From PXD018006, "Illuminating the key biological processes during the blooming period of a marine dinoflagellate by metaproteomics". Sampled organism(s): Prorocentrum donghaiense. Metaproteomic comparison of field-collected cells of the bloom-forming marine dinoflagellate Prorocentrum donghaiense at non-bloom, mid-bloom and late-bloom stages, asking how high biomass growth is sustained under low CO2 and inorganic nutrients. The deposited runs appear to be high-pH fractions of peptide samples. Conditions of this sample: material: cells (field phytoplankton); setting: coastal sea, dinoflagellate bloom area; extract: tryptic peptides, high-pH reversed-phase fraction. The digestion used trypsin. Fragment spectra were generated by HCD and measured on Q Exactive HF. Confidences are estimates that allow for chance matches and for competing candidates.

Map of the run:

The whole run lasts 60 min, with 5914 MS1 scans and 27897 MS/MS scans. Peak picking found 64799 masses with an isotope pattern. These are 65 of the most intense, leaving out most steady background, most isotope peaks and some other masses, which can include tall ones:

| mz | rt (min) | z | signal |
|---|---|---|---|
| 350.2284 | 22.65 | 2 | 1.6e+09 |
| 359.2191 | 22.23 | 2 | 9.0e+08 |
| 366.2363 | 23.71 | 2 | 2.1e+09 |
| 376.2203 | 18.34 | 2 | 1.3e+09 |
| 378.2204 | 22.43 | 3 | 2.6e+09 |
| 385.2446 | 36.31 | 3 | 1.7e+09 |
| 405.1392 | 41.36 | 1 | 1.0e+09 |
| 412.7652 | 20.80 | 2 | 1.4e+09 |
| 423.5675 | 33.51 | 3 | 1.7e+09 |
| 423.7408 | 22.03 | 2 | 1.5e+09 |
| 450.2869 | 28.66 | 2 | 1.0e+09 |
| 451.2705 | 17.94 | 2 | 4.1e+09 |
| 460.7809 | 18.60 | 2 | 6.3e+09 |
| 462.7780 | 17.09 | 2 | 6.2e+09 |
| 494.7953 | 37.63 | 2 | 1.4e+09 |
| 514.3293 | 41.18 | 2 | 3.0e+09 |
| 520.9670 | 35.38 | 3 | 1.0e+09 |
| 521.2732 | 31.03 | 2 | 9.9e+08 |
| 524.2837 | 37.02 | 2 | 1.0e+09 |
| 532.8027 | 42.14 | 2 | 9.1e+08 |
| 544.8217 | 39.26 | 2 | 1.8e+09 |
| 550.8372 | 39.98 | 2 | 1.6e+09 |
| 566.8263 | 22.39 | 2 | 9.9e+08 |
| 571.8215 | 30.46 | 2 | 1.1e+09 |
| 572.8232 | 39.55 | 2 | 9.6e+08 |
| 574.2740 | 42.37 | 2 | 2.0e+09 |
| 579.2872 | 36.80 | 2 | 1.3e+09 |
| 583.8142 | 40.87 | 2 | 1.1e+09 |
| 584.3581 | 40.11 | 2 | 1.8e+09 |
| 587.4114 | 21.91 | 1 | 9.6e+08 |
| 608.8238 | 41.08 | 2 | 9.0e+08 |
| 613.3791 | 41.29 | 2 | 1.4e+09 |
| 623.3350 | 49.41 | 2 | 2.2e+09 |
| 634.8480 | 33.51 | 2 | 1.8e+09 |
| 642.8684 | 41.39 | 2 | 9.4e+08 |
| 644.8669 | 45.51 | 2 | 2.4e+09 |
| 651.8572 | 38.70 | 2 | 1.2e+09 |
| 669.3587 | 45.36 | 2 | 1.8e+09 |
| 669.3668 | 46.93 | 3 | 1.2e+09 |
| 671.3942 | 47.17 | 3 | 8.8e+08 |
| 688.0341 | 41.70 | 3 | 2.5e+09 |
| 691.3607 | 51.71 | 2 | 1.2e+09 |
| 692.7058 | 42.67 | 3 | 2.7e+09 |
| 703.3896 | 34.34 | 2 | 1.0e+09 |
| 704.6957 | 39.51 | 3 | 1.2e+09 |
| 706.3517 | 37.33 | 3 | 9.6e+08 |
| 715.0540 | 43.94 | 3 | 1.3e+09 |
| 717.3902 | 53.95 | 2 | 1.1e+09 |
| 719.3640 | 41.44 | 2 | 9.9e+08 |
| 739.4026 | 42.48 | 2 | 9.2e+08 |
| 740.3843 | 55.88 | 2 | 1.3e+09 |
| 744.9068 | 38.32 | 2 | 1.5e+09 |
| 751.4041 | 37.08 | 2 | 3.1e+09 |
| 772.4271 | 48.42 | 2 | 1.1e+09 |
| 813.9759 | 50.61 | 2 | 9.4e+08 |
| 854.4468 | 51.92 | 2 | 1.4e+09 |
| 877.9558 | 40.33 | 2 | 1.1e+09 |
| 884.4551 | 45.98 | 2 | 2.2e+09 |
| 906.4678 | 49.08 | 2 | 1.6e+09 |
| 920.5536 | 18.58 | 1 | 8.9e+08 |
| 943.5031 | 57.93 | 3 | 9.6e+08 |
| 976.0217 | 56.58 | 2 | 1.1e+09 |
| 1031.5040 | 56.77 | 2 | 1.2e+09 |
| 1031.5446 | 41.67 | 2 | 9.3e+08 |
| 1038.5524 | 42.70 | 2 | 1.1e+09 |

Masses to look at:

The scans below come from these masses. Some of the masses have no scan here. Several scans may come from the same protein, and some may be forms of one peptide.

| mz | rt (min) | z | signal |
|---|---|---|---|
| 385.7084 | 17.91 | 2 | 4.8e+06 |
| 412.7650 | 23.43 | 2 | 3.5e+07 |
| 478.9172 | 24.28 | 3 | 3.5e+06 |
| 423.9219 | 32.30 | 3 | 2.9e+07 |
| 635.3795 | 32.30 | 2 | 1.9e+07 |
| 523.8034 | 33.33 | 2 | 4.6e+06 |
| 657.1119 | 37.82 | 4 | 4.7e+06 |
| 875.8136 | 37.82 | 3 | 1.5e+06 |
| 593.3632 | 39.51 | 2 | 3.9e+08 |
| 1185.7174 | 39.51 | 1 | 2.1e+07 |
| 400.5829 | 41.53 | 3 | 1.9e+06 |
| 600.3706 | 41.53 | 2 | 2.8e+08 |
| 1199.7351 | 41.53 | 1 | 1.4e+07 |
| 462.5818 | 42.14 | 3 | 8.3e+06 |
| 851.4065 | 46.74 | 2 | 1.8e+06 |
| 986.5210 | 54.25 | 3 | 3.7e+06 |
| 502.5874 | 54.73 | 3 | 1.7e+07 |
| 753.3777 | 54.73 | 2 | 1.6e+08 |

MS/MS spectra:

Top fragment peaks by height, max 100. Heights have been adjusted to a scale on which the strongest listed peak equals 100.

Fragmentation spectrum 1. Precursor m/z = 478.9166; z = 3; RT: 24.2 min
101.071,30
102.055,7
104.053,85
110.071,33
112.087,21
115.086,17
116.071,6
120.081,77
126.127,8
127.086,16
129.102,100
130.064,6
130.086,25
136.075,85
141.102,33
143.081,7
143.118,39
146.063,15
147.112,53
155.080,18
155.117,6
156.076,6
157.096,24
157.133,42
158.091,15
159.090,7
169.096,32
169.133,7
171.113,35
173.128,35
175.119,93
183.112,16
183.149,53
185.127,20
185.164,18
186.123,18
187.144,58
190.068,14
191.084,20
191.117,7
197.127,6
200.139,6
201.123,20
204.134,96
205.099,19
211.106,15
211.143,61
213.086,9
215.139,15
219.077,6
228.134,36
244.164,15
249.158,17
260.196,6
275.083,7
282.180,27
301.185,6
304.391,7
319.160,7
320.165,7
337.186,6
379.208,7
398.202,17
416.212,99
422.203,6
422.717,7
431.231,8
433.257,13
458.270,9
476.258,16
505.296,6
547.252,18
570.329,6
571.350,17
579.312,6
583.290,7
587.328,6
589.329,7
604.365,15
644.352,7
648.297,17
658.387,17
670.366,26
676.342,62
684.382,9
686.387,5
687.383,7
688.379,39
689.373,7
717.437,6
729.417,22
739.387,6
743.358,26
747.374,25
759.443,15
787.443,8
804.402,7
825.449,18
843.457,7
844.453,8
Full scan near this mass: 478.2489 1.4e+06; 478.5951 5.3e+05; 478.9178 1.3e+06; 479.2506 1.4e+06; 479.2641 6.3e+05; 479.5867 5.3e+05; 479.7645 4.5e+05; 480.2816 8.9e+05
Peak identities:
y1+	147.112
y2+	204.134
y3+	319.160
y4+	416.212
y5+	547.252
y6+	648.297
y7+	747.374
b3+	433.257
b5+	587.328
b6+	688.379
b7+	787.443
y1-H2O+	129.102
y1-NH3+	130.086
y2-H2O+	186.123
y4-H2O+	398.202
b6-H2O+	670.366
a2+	249.158
immonium M	104.053
immonium R-NH3	112.087
immonium Y	136.075
Candidates:
* IYRPGTVTMPDGK, probability 99%

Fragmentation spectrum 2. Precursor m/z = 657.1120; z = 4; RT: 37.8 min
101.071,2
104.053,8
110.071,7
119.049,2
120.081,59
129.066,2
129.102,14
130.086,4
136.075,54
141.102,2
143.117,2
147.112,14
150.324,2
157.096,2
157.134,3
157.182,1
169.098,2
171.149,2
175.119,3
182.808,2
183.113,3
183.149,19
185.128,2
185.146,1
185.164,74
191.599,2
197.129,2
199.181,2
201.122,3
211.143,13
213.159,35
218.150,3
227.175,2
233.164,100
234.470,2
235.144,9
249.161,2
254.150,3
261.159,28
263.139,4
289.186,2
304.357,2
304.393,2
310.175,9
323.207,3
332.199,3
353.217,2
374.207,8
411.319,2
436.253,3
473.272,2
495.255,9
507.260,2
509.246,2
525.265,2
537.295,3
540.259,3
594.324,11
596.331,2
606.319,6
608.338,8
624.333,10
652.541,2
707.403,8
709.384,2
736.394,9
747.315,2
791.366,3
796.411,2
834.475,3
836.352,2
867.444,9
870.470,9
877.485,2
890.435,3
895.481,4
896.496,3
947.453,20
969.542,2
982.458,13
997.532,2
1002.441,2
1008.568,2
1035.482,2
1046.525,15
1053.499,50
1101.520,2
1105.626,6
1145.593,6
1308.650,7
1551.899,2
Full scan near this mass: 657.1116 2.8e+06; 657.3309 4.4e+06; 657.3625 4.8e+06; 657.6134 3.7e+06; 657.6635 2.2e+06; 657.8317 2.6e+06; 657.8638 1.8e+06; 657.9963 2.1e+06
Peak identities:
y1+	147.112
y2+	310.175
y4+	540.259
y6+	791.366
y7+	890.435
y8+	947.453
y9+	1046.525
y10+	1145.593
y11+	1308.650
b2+	213.159
b10+	1008.568
y1-H2O+	129.102
y1-NH3+	130.086
a2+	185.164
int PPK	323.207
int PIY	374.207
int VPIY	473.272
int PPKDS	525.265
int PPKDSV	624.333
immonium H	110.071
immonium Y	136.075
Candidates:
* VIISAPPKDSVPIYVVGVNHTEYK, probability 90%

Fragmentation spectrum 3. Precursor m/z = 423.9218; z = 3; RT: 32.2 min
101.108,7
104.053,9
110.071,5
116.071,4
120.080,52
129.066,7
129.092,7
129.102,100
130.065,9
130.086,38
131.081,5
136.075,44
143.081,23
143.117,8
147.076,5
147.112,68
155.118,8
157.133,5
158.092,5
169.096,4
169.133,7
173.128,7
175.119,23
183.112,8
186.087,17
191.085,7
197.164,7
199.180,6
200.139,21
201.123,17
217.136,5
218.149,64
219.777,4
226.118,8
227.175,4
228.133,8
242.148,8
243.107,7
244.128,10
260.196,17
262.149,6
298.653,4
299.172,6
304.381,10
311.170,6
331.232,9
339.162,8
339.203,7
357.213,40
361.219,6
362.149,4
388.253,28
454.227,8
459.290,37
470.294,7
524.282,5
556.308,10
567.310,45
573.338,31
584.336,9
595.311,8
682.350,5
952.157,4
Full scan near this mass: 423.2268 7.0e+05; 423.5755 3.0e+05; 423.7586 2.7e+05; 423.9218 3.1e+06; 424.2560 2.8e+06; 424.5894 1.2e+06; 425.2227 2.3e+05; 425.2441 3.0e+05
Peak identities:
y1+	147.112
y2+	218.149
y3+	331.232
y4+	388.253
y5+	459.290
y6+	573.338
b2+	244.128
b3+	357.213
b4+	470.294
b5+	584.336
y1-H2O+	129.102
y1-NH3+	130.086
y2-H2O+	200.139
y2-NH3+	201.123
y6-NH3+	556.308
b2-H2O+	226.118
b3-H2O+	339.203
b5-NH3+	567.310
a1+	101.108
int AG	129.066
int NA-CO	158.092
int NA	186.087
int LL-CO	199.180
int LL	227.175
int LN	228.133
int AGI	242.148
int NAG	243.107
int INA	299.172
Candidates:
* KDLLNINAGIAK, probability 99%

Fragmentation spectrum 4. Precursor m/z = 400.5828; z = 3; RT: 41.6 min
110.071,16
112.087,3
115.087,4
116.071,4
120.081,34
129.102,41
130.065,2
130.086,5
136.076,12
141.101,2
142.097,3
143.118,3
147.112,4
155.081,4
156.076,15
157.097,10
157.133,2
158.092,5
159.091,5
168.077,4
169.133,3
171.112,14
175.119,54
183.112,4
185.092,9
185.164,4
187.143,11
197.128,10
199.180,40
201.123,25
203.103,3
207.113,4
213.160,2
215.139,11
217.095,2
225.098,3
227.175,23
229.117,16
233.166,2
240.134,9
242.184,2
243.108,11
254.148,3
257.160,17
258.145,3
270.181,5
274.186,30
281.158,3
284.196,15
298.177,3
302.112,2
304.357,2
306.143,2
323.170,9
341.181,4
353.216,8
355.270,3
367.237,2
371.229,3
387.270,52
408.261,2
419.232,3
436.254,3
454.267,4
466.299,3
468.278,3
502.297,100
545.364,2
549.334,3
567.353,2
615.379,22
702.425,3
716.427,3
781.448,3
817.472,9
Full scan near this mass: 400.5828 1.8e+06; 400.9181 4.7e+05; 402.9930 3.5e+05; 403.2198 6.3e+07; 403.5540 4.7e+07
Peak identities:
y1+	175.119
y2+	274.186
y3+	387.270
y4+	502.297
y5+	615.379
y6+	716.427
y7+	817.472
b2+	227.175
b3+	284.196
y1-NH3+	158.092
y2-NH3+	257.160
b5-H2O+	466.299
b6-H2O+	567.353
a2+	199.180
int GV-CO	129.102
int IG-CO	143.118
int GV	157.097
int IG	171.112
int VT-H2O	183.112
int TT-H2O	185.092
int IV-CO	185.164
int TL-CO	187.143
int TL-H2O	197.128
int VT	201.123
int TT	203.103
int IV	213.160
int TL	215.139
int LD	229.117
int GVT-H2O	240.134
int GVT	258.145
int IGV	270.181
int IGVT	371.229
immonium R-NH3	112.087
Candidates:
* IIGVTTLDIVR, probability 99%

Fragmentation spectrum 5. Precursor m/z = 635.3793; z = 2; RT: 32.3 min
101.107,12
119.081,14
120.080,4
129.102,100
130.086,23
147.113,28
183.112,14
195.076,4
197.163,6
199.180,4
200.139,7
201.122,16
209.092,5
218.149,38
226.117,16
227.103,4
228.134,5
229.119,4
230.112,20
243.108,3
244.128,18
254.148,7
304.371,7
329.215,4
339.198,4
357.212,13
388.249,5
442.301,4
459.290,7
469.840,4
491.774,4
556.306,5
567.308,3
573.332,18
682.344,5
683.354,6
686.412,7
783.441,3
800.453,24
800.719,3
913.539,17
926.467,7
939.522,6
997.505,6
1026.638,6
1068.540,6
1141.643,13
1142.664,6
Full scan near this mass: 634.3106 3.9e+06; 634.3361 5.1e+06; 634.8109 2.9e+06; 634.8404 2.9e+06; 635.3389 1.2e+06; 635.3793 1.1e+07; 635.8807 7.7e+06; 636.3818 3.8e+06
The same neutral mass as scan 3, in a different charge state and at about the same time. Recurring here: scan 3's b2+, b3+, y1+, y2+, y4+, y5+ and y6+.
Peak identities:
y1+	147.113
y2+	218.149
y4+	388.249
y5+	459.290
y6+	573.332
y7+	686.412
y8+	800.453
y9+	913.539
y10+	1026.638
y11+	1141.643
b2+	244.128
b3+	357.212
b9+	939.522
y1-H2O+	129.102
y1-NH3+	130.086
y2-H2O+	200.139
y2-NH3+	201.122
y6-NH3+	556.306
y8-NH3+	783.441
b2-H2O+	226.117
b2-NH3+	227.103
b3-H2O+	339.198
b5-NH3+	567.308
a1+	101.107
a3+	329.215
int LN	228.134
int DL	229.119
int NAG	243.108
Candidates:
* KDLLNINAGIAK, probability 99%

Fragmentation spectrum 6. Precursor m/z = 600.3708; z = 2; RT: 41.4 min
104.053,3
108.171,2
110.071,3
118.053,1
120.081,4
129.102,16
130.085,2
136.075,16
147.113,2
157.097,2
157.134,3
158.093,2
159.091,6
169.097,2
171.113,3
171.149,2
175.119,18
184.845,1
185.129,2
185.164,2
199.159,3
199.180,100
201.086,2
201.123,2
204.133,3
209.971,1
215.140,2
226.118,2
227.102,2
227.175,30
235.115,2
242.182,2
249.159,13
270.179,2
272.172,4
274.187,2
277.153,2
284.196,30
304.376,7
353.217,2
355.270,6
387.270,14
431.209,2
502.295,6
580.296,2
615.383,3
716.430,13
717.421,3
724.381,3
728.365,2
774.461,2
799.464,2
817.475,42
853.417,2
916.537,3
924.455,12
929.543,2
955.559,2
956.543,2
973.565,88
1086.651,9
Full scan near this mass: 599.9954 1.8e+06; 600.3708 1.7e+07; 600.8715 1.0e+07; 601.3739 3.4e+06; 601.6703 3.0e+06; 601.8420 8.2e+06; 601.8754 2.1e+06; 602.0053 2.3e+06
Same neutral mass as scan 4, in a different charge state and at about the same time. The peaks in common include scan 4's b3+, y1+, y2+, y3+, y4+, y5+, y6+ and y7+.
Peak identities:
y1+	175.119
y2+	274.187
y3+	387.270
y4+	502.295
y5+	615.383
y6+	716.430
y7+	817.475
y8+	916.537
y9+	973.565
y10+	1086.651
b2+	227.175
b3+	284.196
y1-NH3+	158.093
y7-H2O+	799.464
y9-H2O+	955.559
y9-NH3+	956.543
a2+	199.180
int GV-CO	129.102
int GV	157.097
int IG	171.113
int VT	201.123
int TL	215.140
int IGV	270.179
int TTLD	431.209
Candidates:
* IIGVTTLDIVR, probability 99%

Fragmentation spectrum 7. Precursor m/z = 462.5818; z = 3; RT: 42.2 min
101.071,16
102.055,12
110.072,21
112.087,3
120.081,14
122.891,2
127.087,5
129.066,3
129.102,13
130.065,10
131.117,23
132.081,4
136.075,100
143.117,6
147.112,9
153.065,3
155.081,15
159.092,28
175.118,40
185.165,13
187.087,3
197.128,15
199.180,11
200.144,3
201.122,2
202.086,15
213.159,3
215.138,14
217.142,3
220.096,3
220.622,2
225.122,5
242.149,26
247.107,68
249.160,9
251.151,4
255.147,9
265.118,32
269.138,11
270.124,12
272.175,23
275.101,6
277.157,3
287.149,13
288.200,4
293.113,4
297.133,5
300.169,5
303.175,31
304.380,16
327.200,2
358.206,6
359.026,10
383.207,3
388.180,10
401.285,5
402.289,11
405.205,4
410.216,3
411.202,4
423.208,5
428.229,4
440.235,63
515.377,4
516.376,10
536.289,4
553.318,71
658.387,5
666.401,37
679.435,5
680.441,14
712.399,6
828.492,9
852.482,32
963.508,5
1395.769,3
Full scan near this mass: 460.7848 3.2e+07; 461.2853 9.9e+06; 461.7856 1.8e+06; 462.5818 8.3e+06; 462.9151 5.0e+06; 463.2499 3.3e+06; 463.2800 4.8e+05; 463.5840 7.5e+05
Peak identities:
y1+	175.118
y2+	303.175
y3+	440.235
y3++	220.622
y4+	553.318
y5+	666.401
y6+	852.482
b2+	293.113
y3-NH3+	423.208
y4-NH3+	536.289
y7-NH3+	963.508
b2-H2O+	275.101
a1+	102.055
a2+	265.118
int LQ	242.149
int LH	251.151
int WL-CO	272.175
int WL	300.169
int LQW	428.229
immonium Q	101.071
immonium H	110.072
immonium R-NH3	112.087
immonium Y	136.075
immonium W	159.092
Candidates:
* EYLQWLLHQR, probability 99%

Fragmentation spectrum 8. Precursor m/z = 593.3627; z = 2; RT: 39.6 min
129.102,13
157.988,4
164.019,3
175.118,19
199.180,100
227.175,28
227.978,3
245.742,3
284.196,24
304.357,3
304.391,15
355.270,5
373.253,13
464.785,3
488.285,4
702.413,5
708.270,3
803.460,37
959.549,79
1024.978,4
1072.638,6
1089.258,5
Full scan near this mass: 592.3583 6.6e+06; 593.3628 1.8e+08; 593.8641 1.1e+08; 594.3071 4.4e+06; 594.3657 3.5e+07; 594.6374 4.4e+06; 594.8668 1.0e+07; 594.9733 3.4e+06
Peak identities:
y1+	175.118
y3+	373.253
y4+	488.285
y6+	702.413
y7+	803.460
y9+	959.549
y10+	1072.638
b2+	227.175
b3+	284.196
a2+	199.180
Candidates:
* IIGVTTLDVVR, probability 99%

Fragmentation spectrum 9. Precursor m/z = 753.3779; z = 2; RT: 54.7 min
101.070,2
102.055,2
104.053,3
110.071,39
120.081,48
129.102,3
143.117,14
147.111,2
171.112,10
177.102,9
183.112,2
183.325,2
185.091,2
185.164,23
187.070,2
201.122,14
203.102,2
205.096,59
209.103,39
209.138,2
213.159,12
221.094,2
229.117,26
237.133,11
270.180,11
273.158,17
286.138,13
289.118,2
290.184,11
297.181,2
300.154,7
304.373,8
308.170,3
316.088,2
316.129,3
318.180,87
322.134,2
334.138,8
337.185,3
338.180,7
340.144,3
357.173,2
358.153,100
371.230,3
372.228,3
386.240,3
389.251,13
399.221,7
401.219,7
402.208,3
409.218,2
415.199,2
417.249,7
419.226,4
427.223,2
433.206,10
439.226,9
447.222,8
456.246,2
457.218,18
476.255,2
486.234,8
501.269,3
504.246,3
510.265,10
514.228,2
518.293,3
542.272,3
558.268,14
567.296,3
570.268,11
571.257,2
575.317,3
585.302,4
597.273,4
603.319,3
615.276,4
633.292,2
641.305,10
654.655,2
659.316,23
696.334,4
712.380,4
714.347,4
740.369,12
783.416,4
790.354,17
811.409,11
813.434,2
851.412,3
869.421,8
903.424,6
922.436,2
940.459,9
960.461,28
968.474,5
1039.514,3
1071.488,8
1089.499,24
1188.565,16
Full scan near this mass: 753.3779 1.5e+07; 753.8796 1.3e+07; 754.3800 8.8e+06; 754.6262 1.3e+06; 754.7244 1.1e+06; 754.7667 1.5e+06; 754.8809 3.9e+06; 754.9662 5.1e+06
Peak identities:
y2+	221.094
y3+	358.153
y4+	457.218
y5+	558.268
y6+	659.316
y7+	790.354
y9+	960.461
y10+	1089.499
y11+	1188.565
b2+	205.096
b3+	318.180
b4+	417.249
y3-H2O+	340.144
y6-H2O+	641.305
y10-H2O+	1071.488
b6-H2O+	585.302
a2+	177.102
a3+	290.184
a4+	389.251
int GI-CO	143.117
int GI	171.112
int TV-H2O	183.112
int TT-H2O	185.091
int IV-CO	185.164
int EG	187.070
int TV	201.122
int TT	203.102
int HA	209.103
int VH-CO	209.138
int IV	213.159
int VE	229.117
int VH	237.133
int GIV	270.180
int VEG	286.138
int EGL	300.154
int VHA	308.170
int TVH	338.180
int GIVE	399.221
int TVHA	409.218
int TTVH	439.226
int LMTT	447.222
immonium E	102.055
immonium M	104.053
immonium H	110.071
immonium F	120.081
Candidates:
* FGIVEGLMTTVHAM, probability 99%

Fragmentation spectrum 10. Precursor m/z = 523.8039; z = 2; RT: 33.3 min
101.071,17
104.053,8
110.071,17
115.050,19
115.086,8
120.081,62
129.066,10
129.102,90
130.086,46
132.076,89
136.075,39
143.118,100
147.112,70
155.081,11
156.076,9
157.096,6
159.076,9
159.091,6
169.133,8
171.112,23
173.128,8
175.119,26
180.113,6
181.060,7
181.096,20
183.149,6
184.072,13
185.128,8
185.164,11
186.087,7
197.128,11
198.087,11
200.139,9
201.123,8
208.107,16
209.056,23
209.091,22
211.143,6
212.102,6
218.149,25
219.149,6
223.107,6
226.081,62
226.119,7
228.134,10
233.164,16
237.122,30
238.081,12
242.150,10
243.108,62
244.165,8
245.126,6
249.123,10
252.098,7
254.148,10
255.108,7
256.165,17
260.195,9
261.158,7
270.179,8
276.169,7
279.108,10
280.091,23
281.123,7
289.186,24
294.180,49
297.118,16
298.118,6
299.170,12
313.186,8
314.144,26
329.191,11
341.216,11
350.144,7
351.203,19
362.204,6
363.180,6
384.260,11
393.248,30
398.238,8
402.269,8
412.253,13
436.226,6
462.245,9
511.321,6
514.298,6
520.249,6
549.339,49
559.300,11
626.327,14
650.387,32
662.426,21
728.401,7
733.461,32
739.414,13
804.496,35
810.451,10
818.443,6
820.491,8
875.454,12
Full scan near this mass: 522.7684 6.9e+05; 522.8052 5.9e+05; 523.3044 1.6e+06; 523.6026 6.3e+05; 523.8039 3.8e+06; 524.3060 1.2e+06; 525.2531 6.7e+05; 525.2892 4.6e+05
Peak identities:
y1+	147.112
y2+	294.180
y3+	393.248
y5+	549.339
y6+	662.426
y7+	733.461
y8+	804.496
b2+	243.108
b3+	314.144
y1-H2O+	129.102
y1-NH3+	130.086
y2-H2O+	276.169
b2-NH3+	226.081
b3-NH3+	297.118
int AIG	242.150
int AAI	256.165
int IGV	270.179
int AAIG	313.186
int AIGV	341.216
immonium Q	101.071
immonium F	120.081
Candidates:
* NQAAIGVVFK, probability 99%

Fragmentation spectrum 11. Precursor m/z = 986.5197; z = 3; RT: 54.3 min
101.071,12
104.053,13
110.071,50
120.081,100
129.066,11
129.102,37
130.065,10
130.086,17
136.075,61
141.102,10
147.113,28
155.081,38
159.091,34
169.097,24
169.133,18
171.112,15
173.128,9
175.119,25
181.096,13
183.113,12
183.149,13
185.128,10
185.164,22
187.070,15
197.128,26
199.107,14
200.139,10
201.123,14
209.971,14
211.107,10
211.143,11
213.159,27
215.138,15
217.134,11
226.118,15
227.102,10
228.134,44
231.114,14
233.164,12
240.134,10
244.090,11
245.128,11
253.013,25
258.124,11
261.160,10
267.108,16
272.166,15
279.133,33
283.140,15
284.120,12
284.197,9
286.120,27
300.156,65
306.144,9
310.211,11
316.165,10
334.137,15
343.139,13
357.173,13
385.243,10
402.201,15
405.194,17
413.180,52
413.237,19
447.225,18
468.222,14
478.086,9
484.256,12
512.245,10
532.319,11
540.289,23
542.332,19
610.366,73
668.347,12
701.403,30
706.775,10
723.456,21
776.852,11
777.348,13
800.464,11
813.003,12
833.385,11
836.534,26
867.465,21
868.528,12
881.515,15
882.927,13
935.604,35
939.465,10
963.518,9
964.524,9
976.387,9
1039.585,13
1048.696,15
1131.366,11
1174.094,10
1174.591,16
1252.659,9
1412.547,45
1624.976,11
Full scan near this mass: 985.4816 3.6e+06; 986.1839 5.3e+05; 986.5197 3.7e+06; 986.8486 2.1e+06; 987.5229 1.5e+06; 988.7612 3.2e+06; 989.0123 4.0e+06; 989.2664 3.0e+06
Peak identities:
y1+	175.119
y6+	610.366
y7+	723.456
y8+	836.534
y9+	935.604
y10+	1048.696
y16+	1624.976
y16++	813.003
y24+++	867.465
b2+	228.134
b3+	357.173
b21++	1174.094
b2-NH3+	211.107
a2+	200.139
int PAG	226.118
immonium M	104.053
immonium H	110.071
immonium F	120.081
b21++ isotope	1174.591
Candidates:
* LNEPPMNFMEEPLTGAHLVLIPAGLPR isolated at M+1, probability 80%
* LNEPPMN[+0.9840]FMEEPLTGAHLVLIPAGLPR, probability 5%
Deamidation and a 13C precursor both add about 1 Da.

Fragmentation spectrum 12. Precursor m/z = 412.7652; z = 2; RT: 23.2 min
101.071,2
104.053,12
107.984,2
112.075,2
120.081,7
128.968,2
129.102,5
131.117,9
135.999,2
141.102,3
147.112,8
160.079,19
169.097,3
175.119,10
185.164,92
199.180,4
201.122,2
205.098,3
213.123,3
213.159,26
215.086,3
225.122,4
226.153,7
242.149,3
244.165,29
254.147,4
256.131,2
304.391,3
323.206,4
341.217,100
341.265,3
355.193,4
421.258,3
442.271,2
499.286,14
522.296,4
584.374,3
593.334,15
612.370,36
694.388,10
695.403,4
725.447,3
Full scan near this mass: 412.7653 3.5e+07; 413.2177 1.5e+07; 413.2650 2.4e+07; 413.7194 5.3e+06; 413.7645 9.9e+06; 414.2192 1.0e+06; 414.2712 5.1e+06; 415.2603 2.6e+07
Peak identities:
y1+	147.112
y2+	244.165
y3+	341.217
y5+	499.286
y6+	612.370
y7+	725.447
b2+	213.159
y1-H2O+	129.102
y2-H2O+	226.153
y3-H2O+	323.206
a2+	185.164
int AP-CO	141.102
int AP	169.097
int IS	201.122
int SAP	256.131
Candidates:
* VIISAPPK, probability 98%

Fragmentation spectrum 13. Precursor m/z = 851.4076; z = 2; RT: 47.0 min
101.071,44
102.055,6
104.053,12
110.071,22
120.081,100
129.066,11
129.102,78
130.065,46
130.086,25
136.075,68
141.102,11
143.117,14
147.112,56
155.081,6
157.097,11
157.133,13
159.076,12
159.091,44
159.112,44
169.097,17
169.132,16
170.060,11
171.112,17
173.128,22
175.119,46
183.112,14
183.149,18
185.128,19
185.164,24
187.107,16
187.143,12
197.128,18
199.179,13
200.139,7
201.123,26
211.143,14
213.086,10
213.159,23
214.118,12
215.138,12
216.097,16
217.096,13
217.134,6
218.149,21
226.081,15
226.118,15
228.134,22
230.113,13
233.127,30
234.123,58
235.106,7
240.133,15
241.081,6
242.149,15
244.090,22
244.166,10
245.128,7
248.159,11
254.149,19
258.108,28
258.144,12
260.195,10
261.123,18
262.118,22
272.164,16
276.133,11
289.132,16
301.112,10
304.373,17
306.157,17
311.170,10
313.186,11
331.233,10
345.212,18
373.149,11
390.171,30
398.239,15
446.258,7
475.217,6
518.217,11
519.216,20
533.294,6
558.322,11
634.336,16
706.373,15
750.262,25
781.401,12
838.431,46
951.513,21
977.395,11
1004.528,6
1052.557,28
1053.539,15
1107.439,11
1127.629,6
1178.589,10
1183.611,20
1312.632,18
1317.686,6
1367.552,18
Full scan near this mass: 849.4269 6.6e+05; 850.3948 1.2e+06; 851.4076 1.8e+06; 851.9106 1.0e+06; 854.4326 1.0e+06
Peak identities:
y1+	147.112
y2+	218.149
y3+	331.233
y4+	446.258
y5+	533.294
y6+	634.336
y7+	781.401
y8+	838.431
y9+	951.513
y10+	1052.557
y11+	1183.611
y12+	1312.632
b2+	262.118
b3+	390.171
b4+	519.216
y1-H2O+	129.102
y1-NH3+	130.086
y2-H2O+	200.139
y2-NH3+	201.123
b3-NH3+	373.149
a2+	234.123
int EMTL	475.217
immonium Q	101.071
immonium E	102.055
immonium M	104.053
immonium F	120.081
Candidates:
* NFQEMTLGFTSDIAK, probability 99%

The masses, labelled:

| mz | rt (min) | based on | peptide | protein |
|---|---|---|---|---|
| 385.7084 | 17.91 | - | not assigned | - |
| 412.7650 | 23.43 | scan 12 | VIISAPPK | Glyceraldehyde-3-phosphate dehydrogenase (A0ABN9T6D3) |
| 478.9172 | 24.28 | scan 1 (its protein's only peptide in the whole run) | IYRPGTVTMPDGK | Cytochrome-b5 reductase (A0ABN9WN12) (rests on one peptide) |
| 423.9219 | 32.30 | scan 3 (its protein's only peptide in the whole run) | KDLLNINAGIAK | malate dehydrogenase (A0ABN9SJY1) (rests on one peptide) |
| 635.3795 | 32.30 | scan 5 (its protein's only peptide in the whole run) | KDLLNINAGIAK | malate dehydrogenase (A0ABN9SJY1) (rests on one peptide) |
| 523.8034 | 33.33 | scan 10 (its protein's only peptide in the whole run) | NQAAIGVVFK | Cytoplasmic dynein 2 heavy chain 1 (A0ABN9RR54) (rests on one peptide) |
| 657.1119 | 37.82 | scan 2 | VIISAPPKDSVPIYVVGVNHTEYK | Glyceraldehyde-3-phosphate dehydrogenase (A0ABN9T6D3) |
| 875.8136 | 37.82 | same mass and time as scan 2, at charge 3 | VIISAPPKDSVPIYVVGVNHTEYK | Glyceraldehyde-3-phosphate dehydrogenase (A0ABN9T6D3) |
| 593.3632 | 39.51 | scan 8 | IIGVTTLDVVR | a variant or close relative of malate dehydrogenase (A0ABN9WIN2) |
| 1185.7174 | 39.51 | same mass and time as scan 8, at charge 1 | IIGVTTLDVVR | a variant or close relative of malate dehydrogenase (A0ABN9WIN2) |
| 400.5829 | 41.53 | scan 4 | IIGVTTLDIVR | malate dehydrogenase (A0ABN9WIN2) |
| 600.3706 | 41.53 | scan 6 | IIGVTTLDIVR | malate dehydrogenase (A0ABN9WIN2) |
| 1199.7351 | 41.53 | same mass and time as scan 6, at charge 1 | IIGVTTLDIVR | malate dehydrogenase (A0ABN9WIN2) |
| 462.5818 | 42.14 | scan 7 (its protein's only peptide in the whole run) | EYLQWLLHQR | K Homology domain-containing protein (A0ABN9X7S1) (rests on one peptide) |
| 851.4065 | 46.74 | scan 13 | NFQEMTLGFTSDIAK | ATP synthase subunit a, chloroplastic (A0ABN9XX93) |
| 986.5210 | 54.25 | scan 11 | LNEPPMNFMEEPLTGAHLVLIPAGLPR isolated at M+1 (uncertain) | malate dehydrogenase (A0ABN9WIN2) |
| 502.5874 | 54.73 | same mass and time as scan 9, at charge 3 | FGIVEGLMTTVHAM | Glyceraldehyde-3-phosphate dehydrogenase (A0ABN9T6D3) |
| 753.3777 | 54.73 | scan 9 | FGIVEGLMTTVHAM | Glyceraldehyde-3-phosphate dehydrogenase (A0ABN9T6D3) |

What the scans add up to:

- Scans 2, 9 and 12: 3 peptides of Glyceraldehyde-3-phosphate dehydrogenase (PCOR1329_LOCUS36024, A0ABN9T6D3, Prorocentrum cordatum). These scans cover residues 122-145 and 172-185 of its 343 residues.
- Scans 4, 6, 8 and 11: 3 peptides of malate dehydrogenase (PCOR1329_LOCUS67724, A0ABN9WIN2, Prorocentrum cordatum) or of its close relatives.